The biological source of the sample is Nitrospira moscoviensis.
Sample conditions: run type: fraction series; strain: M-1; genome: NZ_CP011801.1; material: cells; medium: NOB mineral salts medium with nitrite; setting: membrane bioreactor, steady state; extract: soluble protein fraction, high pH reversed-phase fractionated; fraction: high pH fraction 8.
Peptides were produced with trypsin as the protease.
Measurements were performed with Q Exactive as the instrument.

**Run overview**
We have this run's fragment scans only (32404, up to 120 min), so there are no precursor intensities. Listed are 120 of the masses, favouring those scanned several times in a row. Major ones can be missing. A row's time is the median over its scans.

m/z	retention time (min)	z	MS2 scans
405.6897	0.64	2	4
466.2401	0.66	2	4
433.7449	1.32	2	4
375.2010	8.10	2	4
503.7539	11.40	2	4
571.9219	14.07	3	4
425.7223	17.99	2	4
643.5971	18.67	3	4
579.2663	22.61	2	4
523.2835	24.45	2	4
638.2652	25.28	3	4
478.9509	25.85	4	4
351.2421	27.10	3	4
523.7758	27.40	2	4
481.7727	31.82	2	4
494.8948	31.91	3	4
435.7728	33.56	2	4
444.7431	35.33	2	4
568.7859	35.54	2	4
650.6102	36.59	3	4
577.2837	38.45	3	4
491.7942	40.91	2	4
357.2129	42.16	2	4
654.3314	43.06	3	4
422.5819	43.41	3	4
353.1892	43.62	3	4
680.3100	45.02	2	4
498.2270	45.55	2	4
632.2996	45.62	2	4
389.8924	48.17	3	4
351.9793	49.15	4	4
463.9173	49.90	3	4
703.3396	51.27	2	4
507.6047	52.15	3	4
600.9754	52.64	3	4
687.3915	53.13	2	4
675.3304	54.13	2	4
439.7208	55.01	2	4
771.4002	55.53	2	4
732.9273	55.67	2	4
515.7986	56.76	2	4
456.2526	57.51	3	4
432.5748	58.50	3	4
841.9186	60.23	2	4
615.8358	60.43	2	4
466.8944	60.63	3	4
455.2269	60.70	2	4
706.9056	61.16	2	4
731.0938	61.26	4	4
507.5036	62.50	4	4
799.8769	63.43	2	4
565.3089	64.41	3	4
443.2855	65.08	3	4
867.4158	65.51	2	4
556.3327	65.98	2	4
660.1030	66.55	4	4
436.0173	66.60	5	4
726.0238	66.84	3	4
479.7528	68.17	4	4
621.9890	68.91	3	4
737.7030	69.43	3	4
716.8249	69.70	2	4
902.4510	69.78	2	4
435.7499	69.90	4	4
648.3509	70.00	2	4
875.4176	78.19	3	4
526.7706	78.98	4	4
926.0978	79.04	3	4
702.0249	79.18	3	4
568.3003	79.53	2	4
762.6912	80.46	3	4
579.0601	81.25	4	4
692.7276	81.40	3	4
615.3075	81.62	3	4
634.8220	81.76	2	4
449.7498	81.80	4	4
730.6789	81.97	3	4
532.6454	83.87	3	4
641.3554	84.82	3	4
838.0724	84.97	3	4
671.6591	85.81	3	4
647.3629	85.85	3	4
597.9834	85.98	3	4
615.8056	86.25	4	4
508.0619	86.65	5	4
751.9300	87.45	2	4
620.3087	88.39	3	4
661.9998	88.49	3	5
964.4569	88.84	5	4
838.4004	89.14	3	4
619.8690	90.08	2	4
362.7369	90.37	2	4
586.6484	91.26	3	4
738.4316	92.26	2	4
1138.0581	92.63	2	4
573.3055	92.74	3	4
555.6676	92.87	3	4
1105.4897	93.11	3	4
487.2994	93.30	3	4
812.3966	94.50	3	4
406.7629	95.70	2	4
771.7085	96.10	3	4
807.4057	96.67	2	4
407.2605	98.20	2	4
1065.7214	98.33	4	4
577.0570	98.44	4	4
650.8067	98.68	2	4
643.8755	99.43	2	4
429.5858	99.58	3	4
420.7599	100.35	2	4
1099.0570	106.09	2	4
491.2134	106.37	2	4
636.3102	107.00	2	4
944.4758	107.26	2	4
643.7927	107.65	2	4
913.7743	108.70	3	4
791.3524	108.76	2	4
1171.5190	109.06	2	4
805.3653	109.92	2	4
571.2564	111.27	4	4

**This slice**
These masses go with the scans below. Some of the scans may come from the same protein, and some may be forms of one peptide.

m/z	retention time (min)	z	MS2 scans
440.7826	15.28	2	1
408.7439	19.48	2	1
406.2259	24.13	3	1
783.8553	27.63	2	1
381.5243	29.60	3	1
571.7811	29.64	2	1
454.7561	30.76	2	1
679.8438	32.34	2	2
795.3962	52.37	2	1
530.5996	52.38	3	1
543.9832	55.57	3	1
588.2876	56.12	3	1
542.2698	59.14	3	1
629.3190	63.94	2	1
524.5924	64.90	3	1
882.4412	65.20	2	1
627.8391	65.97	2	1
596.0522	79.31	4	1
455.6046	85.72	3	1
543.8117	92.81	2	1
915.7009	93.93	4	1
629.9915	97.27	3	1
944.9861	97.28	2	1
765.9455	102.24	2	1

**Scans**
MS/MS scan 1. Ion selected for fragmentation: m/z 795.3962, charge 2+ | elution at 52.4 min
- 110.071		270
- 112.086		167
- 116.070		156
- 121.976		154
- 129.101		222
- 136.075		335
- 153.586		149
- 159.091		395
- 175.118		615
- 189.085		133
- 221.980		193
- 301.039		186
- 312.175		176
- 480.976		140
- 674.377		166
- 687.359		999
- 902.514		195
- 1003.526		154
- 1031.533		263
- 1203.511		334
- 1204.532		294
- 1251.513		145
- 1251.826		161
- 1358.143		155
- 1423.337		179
Best match: SEWREEVTGEVLR
Confidence: very likely
Matched peaks: 175.118 -> y1, 674.377 -> y6, 1031.533 -> y9, 687.359 -> y11²⁺, 1203.511 -> b10, 189.085 -> a2, 112.086 -> imm(R-NH3), 159.091 -> imm(W)

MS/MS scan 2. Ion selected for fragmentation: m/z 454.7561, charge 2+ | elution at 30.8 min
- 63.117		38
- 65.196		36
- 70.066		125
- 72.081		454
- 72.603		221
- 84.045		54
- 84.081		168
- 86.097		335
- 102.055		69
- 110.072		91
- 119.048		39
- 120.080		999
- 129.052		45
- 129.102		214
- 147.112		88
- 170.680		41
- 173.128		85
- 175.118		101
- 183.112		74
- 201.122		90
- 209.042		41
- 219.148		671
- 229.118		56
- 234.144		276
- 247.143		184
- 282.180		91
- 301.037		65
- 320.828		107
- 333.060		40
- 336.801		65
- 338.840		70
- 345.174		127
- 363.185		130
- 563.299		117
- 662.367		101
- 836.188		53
Best match: FVVTVESK
Confidence: near certain
Matched peaks: 147.112 -> y1, 234.144 -> y2, 363.185 -> y3, 563.299 -> y5, 662.367 -> y6, 247.143 -> b2, 129.102 -> y1-H2O, 345.174 -> y3-H2O, 219.148 -> a2, 173.128 -> internal VT-CO, 183.112 -> internal VT-H2O, 201.122 -> internal VT, 229.118 -> internal VE, 72.081 -> imm(V), 84.045 -> imm(E-H2O), 84.081 -> imm(K-NH3), 102.055 -> imm(E), 120.080 -> imm(F)

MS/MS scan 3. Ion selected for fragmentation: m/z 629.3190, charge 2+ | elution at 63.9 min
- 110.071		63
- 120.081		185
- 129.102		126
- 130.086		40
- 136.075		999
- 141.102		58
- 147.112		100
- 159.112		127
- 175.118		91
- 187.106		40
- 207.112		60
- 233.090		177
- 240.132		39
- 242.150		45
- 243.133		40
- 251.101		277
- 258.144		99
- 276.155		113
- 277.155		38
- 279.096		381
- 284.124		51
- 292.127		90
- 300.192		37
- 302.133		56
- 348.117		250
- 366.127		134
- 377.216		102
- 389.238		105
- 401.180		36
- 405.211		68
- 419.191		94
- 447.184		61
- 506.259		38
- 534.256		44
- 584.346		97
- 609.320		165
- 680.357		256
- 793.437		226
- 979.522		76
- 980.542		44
Best match: YDSVIAGYLEK
Confidence: near certain
Matched peaks: 147.112 -> y1, 276.155 -> y2, 389.238 -> y3, 609.320 -> y5, 680.357 -> y6, 793.437 -> y7, 279.096 -> b2, 366.127 -> b3, 129.102 -> y1-H2O, 130.086 -> y1-NH3, 258.144 -> y2-H2O, 348.117 -> b3-H2O, 447.184 -> b4-H2O, 251.101 -> a2, 159.112 -> internal SV-CO, 187.106 -> internal SV, 242.150 -> internal IAG, 243.133 -> internal LE, 277.155 -> internal YL, 284.124 -> internal DSV-H2O, 292.127 -> internal AGY, 300.192 -> internal SVI, 302.133 -> internal DSV, 405.211 -> internal IAGY, 136.075 -> imm(Y)

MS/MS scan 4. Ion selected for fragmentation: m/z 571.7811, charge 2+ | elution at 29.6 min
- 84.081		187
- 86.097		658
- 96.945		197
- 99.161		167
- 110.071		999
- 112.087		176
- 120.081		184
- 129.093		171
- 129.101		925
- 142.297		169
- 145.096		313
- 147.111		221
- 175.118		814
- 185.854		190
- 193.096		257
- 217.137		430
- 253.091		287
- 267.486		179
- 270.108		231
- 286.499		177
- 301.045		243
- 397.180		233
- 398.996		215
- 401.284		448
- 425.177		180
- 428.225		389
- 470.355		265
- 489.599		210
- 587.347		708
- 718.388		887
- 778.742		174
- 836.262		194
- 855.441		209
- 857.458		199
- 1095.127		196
Best match: ATDHMADIIR
Confidence: near certain
Matched peaks: 175.118 -> y1, 401.284 -> y3, 587.347 -> y5, 718.388 -> y6, 855.441 -> y7, 428.225 -> y7²⁺, 425.177 -> b4, 270.108 -> b3-H2O, 145.096 -> a2, 397.180 -> a4, 253.091 -> internal DH, 86.097 -> imm(L/I), 110.071 -> imm(H), 112.087 -> imm(R-NH3)

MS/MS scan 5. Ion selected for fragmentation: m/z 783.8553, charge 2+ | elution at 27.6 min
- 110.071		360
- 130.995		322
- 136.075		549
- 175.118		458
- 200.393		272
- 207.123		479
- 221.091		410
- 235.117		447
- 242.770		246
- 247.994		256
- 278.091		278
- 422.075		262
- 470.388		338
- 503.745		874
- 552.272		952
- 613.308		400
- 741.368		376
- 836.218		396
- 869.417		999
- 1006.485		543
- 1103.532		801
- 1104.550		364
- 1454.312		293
Best match: YGENPHQQGAFYR
Confidence: near certain
Matched peaks: 175.118 -> y1, 613.308 -> y5, 741.368 -> y6, 869.417 -> y7, 1006.485 -> y8, 503.745 -> y8²⁺, 1103.532 -> y9, 552.272 -> y9²⁺, 221.091 -> b2, 207.123 -> internal PH-CO, 235.117 -> internal PH, 110.071 -> imm(H), 136.075 -> imm(Y)

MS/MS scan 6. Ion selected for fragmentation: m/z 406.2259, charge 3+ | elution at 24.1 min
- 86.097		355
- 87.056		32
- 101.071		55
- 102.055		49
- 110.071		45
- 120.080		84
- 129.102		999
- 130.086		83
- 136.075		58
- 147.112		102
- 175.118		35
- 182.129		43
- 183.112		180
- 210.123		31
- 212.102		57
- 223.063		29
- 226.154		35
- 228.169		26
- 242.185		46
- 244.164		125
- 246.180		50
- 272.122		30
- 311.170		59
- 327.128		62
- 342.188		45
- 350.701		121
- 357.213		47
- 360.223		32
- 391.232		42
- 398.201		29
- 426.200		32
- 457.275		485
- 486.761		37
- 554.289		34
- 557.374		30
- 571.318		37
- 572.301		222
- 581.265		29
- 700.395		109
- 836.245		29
Best match: QVQGGEVKFPK
Confidence: very likely
Matched peaks: 147.112 -> y1, 244.164 -> y2, 391.232 -> y3, 129.102 -> y1-H2O, 130.086 -> y1-NH3, 226.154 -> y2-H2O, 486.761 -> y9-NH3²⁺, 210.123 -> b2-H2O, 581.265 -> b6-H2O, 101.071 -> a1, 102.055 -> imm(E), 120.080 -> imm(F)

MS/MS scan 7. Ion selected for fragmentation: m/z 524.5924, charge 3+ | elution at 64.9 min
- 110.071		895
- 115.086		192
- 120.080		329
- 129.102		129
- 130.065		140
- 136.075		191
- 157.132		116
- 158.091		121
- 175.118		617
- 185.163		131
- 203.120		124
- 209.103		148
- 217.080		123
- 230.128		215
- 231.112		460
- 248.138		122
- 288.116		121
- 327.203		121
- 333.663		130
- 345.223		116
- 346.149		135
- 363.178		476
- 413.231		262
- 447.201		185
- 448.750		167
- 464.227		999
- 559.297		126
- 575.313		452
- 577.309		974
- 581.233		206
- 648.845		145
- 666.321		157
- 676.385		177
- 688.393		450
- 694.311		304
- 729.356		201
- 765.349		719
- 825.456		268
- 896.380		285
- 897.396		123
Best match: AADEHGLAMVLTGMR
Confidence: near certain
Matched peaks: 175.118 -> y1, 363.178 -> y3, 464.227 -> y4, 577.309 -> y5, 581.233 -> b6, 694.311 -> b7, 765.349 -> b8, 896.380 -> b9, 158.091 -> y1-NH3, 346.149 -> y3-NH3, 447.201 -> y4-NH3, 559.297 -> y5-H2O, 115.086 -> a2, 666.321 -> a7, 110.071 -> imm(H)

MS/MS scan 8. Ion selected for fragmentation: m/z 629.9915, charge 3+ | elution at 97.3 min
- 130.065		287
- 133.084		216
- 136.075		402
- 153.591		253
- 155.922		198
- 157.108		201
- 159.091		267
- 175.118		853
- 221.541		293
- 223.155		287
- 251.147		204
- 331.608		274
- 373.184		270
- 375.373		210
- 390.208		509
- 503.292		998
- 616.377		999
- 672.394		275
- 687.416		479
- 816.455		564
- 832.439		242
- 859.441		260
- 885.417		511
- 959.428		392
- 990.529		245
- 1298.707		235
Best match: ITDQLSDDAIEALLSQR
Confidence: very likely
Matched peaks: 175.118 -> y1, 390.208 -> y3, 503.292 -> y4, 616.377 -> y5, 687.416 -> y6, 816.455 -> y7, 959.428 -> b9, 157.108 -> y1-H2O, 373.184 -> y3-NH3

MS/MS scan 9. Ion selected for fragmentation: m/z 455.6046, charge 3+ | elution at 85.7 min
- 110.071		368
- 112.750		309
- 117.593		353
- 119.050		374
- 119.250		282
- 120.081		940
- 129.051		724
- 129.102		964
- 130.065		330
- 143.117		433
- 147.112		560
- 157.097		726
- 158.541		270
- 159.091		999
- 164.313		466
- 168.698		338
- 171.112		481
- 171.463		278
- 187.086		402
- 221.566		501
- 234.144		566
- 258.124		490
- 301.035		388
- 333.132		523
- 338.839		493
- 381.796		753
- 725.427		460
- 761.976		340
Best match: IGVAWLQHLLSK
Confidence: very likely
Matched peaks: 147.112 -> y1, 234.144 -> y2, 725.427 -> y6, 171.112 -> b2, 129.102 -> y1-H2O, 143.117 -> a2, 110.071 -> imm(H), 159.091 -> imm(W)

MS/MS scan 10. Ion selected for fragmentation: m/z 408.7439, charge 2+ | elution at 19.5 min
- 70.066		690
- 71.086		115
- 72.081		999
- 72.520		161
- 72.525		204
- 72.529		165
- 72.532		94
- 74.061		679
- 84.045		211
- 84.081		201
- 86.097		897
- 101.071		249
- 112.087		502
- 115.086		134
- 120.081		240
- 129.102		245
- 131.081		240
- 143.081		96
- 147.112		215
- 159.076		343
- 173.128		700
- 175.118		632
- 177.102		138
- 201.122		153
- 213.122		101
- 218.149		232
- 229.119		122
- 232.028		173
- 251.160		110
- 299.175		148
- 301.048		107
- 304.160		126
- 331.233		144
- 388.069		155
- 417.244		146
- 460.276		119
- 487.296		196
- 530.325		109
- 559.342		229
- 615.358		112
Best match: TGVVEIAK
Confidence: near certain
Matched peaks: 147.112 -> y1, 218.149 -> y2, 331.233 -> y3, 460.276 -> y4, 559.342 -> y5, 159.076 -> b2, 129.102 -> y1-H2O, 201.122 -> y2-NH3, 74.061 -> a1, 131.081 -> a2, 72.081 -> imm(V), 84.045 -> imm(E-H2O), 84.081 -> imm(K-NH3), 86.097 -> imm(L/I)

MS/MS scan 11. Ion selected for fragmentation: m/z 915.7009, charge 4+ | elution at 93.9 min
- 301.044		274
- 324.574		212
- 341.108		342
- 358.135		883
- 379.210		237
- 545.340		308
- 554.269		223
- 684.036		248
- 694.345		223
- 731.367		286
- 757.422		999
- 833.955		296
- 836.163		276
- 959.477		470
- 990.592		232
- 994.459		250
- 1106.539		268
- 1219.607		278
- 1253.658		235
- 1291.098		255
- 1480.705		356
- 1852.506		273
Best match: NNEVLEAGLAISTADSHATSSQLELFSDPDELRK isolated at M+2
Confidence: toss-up
Matched peaks: 545.340 -> y4, 757.422 -> y6, 379.210 -> y6²⁺, 959.477 -> y8, 1106.539 -> y9, 358.135 -> b3, 341.108 -> b3-NH3, 1480.705 -> b15-H2O

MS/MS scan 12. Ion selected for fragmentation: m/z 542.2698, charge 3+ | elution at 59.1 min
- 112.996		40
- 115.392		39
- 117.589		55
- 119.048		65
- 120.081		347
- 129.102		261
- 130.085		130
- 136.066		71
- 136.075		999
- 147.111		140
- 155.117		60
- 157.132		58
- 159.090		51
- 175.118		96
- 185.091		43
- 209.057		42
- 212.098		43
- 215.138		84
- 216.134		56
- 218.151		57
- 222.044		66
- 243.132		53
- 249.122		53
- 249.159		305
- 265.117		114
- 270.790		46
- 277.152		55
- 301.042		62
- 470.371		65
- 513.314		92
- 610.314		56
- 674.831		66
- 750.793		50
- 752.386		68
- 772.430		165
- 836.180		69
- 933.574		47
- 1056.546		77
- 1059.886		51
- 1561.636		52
Best match: YLEYSGYRVEFAK
Confidence: very likely
Matched peaks: 147.111 -> y1, 218.151 -> y2, 1056.546 -> y9, 610.314 -> y10²⁺, 674.831 -> y11²⁺, 277.152 -> b2, 129.102 -> y1-H2O, 130.085 -> y1-NH3, 249.159 -> a2, 215.138 -> internal LE-CO, 243.132 -> internal LE, 120.081 -> imm(F), 136.075 -> imm(Y)

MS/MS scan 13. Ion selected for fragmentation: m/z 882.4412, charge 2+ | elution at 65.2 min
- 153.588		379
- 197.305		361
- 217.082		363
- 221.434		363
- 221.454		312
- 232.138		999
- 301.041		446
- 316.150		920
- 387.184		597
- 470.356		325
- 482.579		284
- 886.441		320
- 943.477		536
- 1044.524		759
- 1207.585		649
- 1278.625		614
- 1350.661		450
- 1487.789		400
Best match: VTDVAAYTGSPEILDGR
Confidence: very likely
Matched peaks: 232.138 -> y2, 943.477 -> y9, 1044.524 -> y10, 1207.585 -> y11, 1278.625 -> y12, 316.150 -> b3, 217.082 -> internal TD, 387.184 -> internal TDVA

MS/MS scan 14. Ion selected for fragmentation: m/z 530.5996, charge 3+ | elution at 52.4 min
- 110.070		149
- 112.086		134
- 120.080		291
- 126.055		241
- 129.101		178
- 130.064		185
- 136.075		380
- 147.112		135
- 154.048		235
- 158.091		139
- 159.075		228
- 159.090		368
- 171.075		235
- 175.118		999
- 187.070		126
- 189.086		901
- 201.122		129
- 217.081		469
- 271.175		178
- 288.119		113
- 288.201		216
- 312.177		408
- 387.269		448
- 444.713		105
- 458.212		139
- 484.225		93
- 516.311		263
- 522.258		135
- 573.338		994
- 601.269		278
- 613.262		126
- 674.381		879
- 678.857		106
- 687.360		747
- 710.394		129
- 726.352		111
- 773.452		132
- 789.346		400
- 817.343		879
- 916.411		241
The same neutral mass as scan 1, at another charge and at about the same time. Shared peaks include scan 1's y1, y6 and y11²⁺.
Best match: SEWREEVTGEVLR
Confidence: near certain
Matched peaks: 175.118 -> y1, 288.201 -> y2, 387.269 -> y3, 516.311 -> y4, 573.338 -> y5, 674.381 -> y6, 773.452 -> y7, 687.360 -> y11²⁺, 217.081 -> b2, 817.343 -> b6, 916.411 -> b7, 158.091 -> y1-NH3, 271.175 -> y2-NH3, 189.086 -> a2, 789.346 -> a6, 159.075 -> internal TG, 187.070 -> internal GE, 201.122 -> internal VT, 288.119 -> internal TGE, 601.269 -> internal EWRE, 112.086 -> imm(R-NH3), 159.090 -> imm(W)

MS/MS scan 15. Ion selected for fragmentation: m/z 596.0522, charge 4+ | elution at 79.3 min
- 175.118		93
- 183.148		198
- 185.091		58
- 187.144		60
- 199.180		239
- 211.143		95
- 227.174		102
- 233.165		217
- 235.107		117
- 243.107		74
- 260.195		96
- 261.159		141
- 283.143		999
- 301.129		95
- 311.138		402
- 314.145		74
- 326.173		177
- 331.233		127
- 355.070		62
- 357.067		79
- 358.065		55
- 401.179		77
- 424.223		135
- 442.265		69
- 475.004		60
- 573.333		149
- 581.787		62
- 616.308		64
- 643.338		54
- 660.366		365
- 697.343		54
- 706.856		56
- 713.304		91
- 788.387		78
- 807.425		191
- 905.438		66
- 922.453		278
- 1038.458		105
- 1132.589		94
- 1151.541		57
Best match: YFLLSTHYHSPLDFSNQALK
Confidence: near certain
Matched peaks: 260.195 -> y2, 331.233 -> y3, 573.333 -> y5, 660.366 -> y6, 807.425 -> y7, 922.453 -> y8, 1132.589 -> y10, 311.138 -> b2, 424.223 -> b3, 581.787 -> b9²⁺, 442.265 -> y4-NH3, 643.338 -> y6-NH3, 905.438 -> y8-NH3, 283.143 -> a2, 183.148 -> internal PL-CO, 185.091 -> internal SP, 199.180 -> internal LL-CO, 211.143 -> internal PL, 227.174 -> internal LL, 233.165 -> internal FL-CO, 235.107 -> internal FS, 243.107 -> internal NQ, 261.159 -> internal FL, 301.129 -> internal HY, 314.145 -> internal NQA, 401.179 -> internal SNQA

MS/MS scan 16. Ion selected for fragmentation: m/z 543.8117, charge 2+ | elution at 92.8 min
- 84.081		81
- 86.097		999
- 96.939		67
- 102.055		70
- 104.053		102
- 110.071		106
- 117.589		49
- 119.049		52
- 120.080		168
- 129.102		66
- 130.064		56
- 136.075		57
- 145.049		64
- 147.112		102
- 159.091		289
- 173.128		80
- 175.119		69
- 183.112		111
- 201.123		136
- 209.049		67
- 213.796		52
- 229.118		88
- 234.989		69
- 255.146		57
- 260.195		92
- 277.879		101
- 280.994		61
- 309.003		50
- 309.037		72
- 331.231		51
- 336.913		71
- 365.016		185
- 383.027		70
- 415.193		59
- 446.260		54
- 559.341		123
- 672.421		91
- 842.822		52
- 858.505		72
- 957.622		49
Best match: LDWLLDALK
Confidence: near certain
Matched peaks: 147.112 -> y1, 260.195 -> y2, 331.231 -> y3, 446.260 -> y4, 559.341 -> y5, 672.421 -> y6, 858.505 -> y7, 229.118 -> b2, 415.193 -> b3, 129.102 -> y1-H2O, 201.123 -> a2, 84.081 -> imm(K-NH3), 86.097 -> imm(L/I), 159.091 -> imm(W)

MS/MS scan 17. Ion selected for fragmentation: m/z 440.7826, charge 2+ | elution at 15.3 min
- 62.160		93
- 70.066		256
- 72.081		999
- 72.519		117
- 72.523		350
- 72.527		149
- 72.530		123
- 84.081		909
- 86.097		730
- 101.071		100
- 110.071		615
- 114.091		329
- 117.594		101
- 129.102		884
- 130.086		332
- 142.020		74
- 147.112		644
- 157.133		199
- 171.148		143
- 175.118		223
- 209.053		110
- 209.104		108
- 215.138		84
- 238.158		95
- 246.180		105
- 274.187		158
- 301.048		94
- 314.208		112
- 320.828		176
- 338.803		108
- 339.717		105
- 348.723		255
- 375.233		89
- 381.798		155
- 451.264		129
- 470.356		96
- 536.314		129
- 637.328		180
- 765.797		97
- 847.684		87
Best match: LAHTLVVK
Confidence: likely
Matched peaks: 147.112 -> y1, 246.180 -> y2, 348.723 -> y6²⁺, 536.314 -> b5, 129.102 -> y1-H2O, 130.086 -> y1-NH3, 339.717 -> y6-H2O²⁺, 375.233 -> y7-H2O²⁺, 157.133 -> a2, 209.104 -> internal AH, 215.138 -> internal TL, 314.208 -> internal TLV, 451.264 -> internal HTLV, 72.081 -> imm(V), 84.081 -> imm(K-NH3), 86.097 -> imm(L/I), 110.071 -> imm(H)

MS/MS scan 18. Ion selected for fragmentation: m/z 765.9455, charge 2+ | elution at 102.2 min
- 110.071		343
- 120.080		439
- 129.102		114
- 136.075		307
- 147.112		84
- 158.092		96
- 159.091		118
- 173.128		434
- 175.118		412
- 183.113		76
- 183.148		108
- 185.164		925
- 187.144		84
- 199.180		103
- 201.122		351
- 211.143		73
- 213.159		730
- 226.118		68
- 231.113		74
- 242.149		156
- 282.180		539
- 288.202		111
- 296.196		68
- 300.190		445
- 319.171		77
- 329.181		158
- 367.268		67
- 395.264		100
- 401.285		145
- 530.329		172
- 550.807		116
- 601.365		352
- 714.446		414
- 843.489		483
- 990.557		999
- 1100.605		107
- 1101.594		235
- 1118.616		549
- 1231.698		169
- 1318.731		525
Best match: VLSLQFELAEILR
Confidence: near certain
Matched peaks: 175.118 -> y1, 288.202 -> y2, 401.285 -> y3, 530.329 -> y4, 601.365 -> y5, 714.446 -> y6, 843.489 -> y7, 990.557 -> y8, 1118.616 -> y9, 1231.698 -> y10, 1318.731 -> y11, 213.159 -> b2, 300.190 -> b3, 158.092 -> y1-NH3, 1100.605 -> y9-H2O, 1101.594 -> y9-NH3, 550.807 -> y9-H2O²⁺, 282.180 -> b3-H2O, 395.264 -> b4-H2O, 185.164 -> a2, 173.128 -> internal LS-CO, 183.113 -> internal LS-H2O, 201.122 -> internal LS, 242.149 -> internal LQ, 329.181 -> internal SLQ, 120.080 -> imm(F)

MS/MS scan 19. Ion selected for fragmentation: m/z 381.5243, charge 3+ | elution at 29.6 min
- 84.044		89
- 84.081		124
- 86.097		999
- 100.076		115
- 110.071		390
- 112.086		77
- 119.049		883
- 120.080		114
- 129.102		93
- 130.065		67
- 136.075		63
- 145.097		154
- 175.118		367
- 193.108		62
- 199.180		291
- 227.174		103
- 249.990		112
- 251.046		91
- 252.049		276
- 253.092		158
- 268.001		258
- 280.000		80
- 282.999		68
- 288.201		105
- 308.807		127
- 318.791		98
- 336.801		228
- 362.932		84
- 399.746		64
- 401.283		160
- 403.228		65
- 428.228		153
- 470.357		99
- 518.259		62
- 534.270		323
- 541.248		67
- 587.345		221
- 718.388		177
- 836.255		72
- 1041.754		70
Same neutral mass as scan 4, at another charge and at about the same time. The peaks in common include that scan's y1, y3, y5, y6 and y7²⁺.
Best match: ATDHMADIIR
Confidence: near certain
Matched peaks: 175.118 -> y1, 288.201 -> y2, 401.283 -> y3, 587.345 -> y5, 718.388 -> y6, 428.228 -> y7²⁺, 145.097 -> a2, 86.097 -> imm(L/I), 110.071 -> imm(H), 112.086 -> imm(R-NH3)

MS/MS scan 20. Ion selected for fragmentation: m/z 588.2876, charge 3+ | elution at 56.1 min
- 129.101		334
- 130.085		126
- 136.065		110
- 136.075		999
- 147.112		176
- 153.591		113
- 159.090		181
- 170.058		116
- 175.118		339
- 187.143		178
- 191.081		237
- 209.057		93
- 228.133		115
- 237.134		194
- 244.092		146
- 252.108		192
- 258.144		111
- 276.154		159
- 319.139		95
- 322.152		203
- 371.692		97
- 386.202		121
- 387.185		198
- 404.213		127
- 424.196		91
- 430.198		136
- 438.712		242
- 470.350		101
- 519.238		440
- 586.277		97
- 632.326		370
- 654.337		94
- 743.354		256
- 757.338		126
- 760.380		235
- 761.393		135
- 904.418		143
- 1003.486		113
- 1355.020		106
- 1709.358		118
Best match: YWVHNGFVQIDQEK
Confidence: near certain
Matched peaks: 147.112 -> y1, 276.154 -> y2, 404.213 -> y3, 519.238 -> y4, 632.326 -> y5, 760.380 -> y6, 586.277 -> b4, 757.338 -> b6, 904.418 -> b7, 1003.486 -> b8, 129.101 -> y1-H2O, 130.085 -> y1-NH3, 258.144 -> y2-H2O, 386.202 -> y3-H2O, 387.185 -> y3-NH3, 743.354 -> y6-NH3, 371.692 -> y6-H2O²⁺, 322.152 -> a2, 228.133 -> internal VQ, 237.134 -> internal VH, 244.092 -> internal DQ, 252.108 -> internal HN, 319.139 -> internal NGF, 136.075 -> imm(Y), 159.090 -> imm(W)

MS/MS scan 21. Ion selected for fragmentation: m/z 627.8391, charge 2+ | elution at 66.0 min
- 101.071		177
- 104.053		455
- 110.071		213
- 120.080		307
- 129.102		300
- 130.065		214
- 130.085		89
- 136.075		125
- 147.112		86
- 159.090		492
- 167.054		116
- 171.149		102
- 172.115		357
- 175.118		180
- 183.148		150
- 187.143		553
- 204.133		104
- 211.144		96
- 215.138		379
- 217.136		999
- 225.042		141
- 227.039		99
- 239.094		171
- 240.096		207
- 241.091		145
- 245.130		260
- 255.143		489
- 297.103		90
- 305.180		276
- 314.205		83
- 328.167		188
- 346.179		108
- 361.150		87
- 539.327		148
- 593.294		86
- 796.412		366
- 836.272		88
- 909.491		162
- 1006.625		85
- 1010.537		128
Best match: MLTIYNTLTGK
Confidence: near certain
Matched peaks: 147.112 -> y1, 204.133 -> y2, 305.180 -> y3, 796.412 -> y7, 909.491 -> y8, 1010.537 -> y9, 245.130 -> b2, 346.179 -> b3, 129.102 -> y1-H2O, 130.085 -> y1-NH3, 328.167 -> b3-H2O, 217.136 -> a2, 104.053 -> imm(M), 136.075 -> imm(Y)

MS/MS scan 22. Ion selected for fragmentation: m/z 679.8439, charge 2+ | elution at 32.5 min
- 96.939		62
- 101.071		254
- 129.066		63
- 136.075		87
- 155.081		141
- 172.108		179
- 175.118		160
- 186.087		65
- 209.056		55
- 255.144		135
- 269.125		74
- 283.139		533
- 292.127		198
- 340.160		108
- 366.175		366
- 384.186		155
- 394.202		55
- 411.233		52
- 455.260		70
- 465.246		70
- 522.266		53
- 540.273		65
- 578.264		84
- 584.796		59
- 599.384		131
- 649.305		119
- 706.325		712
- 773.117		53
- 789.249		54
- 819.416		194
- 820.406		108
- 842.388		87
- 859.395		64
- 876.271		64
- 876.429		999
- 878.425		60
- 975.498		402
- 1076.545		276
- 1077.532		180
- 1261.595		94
Best match: PGQTVGIGAGQMSR
Confidence: near certain
Matched peaks: 175.118 -> y1, 578.264 -> y5, 649.305 -> y6, 706.325 -> y7, 819.416 -> y8, 876.429 -> y9, 975.498 -> y10, 1076.545 -> y11, 155.081 -> b2, 283.139 -> b3, 384.186 -> b4, 540.273 -> b6, 366.175 -> b4-H2O, 465.246 -> b5-H2O, 522.266 -> b6-H2O, 255.144 -> a3, 129.066 -> internal GA, 186.087 -> internal GQ, 101.071 -> imm(Q)

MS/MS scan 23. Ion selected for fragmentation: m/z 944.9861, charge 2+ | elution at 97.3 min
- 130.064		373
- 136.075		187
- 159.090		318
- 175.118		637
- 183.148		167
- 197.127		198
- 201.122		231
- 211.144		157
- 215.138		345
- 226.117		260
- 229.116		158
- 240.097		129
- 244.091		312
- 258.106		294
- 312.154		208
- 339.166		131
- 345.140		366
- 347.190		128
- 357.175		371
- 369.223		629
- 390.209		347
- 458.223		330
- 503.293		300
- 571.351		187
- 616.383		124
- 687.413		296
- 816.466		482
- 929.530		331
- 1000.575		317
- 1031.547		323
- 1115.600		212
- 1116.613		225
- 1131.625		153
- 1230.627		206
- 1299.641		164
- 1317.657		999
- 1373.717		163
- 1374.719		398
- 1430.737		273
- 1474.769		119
Best match: ITDQLSDDAIEALLSQR isolated at M+1
Confidence: near certain
Matched peaks: 175.118 -> y1, 390.209 -> y3, 503.293 -> y4, 616.383 -> y5, 687.413 -> y6, 929.530 -> y8, 1000.575 -> y9, 1115.600 -> y10, 1230.627 -> y11, 1317.657 -> y12, 1430.737 -> y13, 215.138 -> b2, 458.223 -> b4, 1299.641 -> y12-H2O, 197.127 -> b2-H2O, 312.154 -> b3-H2O, 201.122 -> internal LS, 244.091 -> internal DQ, 345.140 -> internal TDQ, 357.175 -> internal DQL, 1116.613 -> y10 M+1

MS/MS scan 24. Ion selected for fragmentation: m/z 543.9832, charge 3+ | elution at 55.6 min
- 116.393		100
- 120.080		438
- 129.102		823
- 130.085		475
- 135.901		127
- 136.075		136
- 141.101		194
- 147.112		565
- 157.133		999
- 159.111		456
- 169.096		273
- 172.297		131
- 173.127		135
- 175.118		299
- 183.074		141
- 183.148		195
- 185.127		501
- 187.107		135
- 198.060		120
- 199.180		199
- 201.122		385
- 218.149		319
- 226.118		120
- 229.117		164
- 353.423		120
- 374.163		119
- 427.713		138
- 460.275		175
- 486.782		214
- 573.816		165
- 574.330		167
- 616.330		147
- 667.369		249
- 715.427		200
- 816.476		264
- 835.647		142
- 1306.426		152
Against scan 10, this peptide measures about 813.45 Da heavier. Shared peaks include scan 10's y1, y2 and y4.
Best match: ALISVSDKTGVVEIAK
Confidence: very likely
Matched peaks: 147.112 -> y1, 218.149 -> y2, 460.275 -> y4, 715.427 -> y7, 816.476 -> y8, 573.816 -> y11²⁺, 185.127 -> b2, 129.102 -> y1-H2O, 130.085 -> y1-NH3, 201.122 -> y2-NH3, 157.133 -> a2, 159.111 -> internal SV-CO, 169.096 -> internal SV-H2O, 187.107 -> internal SV, 229.117 -> internal VE

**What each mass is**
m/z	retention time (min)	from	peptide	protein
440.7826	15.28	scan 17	LAHTLVVK (uncertain)	cysS, if the peptide is right
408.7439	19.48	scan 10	TGVVEIAK	purH
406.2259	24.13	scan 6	QVQGGEVKFPK	purH
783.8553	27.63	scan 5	YGENPHQQGAFYR	purH
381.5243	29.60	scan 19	ATDHMADIIR	cysS
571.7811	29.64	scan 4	ATDHMADIIR	cysS
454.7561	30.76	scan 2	FVVTVESK	Putative Helicase (A0A0K2GFK9)
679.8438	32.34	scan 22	PGQTVGIGAGQMSR	purH
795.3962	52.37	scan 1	SEWREEVTGEVLR	cysS
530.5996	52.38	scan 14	SEWREEVTGEVLR	cysS
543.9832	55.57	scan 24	ALISVSDKTGVVEIAK	purH
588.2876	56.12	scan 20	YWVHNGFVQIDQEK	cysS
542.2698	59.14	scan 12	YLEYSGYRVEFAK	cysS
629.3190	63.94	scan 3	YDSVIAGYLEK	purH
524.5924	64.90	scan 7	AADEHGLAMVLTGMR	purH
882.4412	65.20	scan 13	VTDVAAYTGSPEILDGR	purH
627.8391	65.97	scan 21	MLTIYNTLTGK	cysS
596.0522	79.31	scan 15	YFLLSTHYHSPLDFSNQALK	cysS
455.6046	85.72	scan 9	IGVAWLQHLLSK	Putative Helicase (A0A0K2GFK9)
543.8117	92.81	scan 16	LDWLLDALK	Putative Helicase (A0A0K2GFK9)
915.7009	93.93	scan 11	NNEVLEAGLAISTADSHATSSQLELFSDPDELRK isolated at M+2 (uncertain)	Putative Helicase (A0A0K2GFK9), if the peptide is right
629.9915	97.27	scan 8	ITDQLSDDAIEALLSQR	cysS
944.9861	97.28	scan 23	ITDQLSDDAIEALLSQR isolated at M+1	cysS
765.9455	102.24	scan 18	VLSLQFELAEILR	purH

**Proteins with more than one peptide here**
- Scans 1, 4, 8, 12, 14, 15, 19, 20, 21 and 23: 7 peptides of Cysteine--tRNA ligase (cysS, A0A0K2GIP6). These scans cover residues 1-11, 53-65, 114-123, 252-265, 283-315 and 437-453 of its 491 residues. Scan 17 may belong here too.
- Scans 2, 9 and 16: 3 peptides of Putative Helicase (NITMOv2_3343, A0A0K2GFK9). These scans cover residues 366-373, 593-604 and 916-924 of its 1244 residues. Scan 11 may belong here too.
- Scans 3, 5, 6, 7, 10, 13, 18, 22 and 24: 9 peptides of Bifunctional purine biosynthesis protein PurH (purH, A0A0K2GBZ2). These scans cover residues 7-22, 48-64, 183-230, 428-441 and 499-513 of its 517 residues.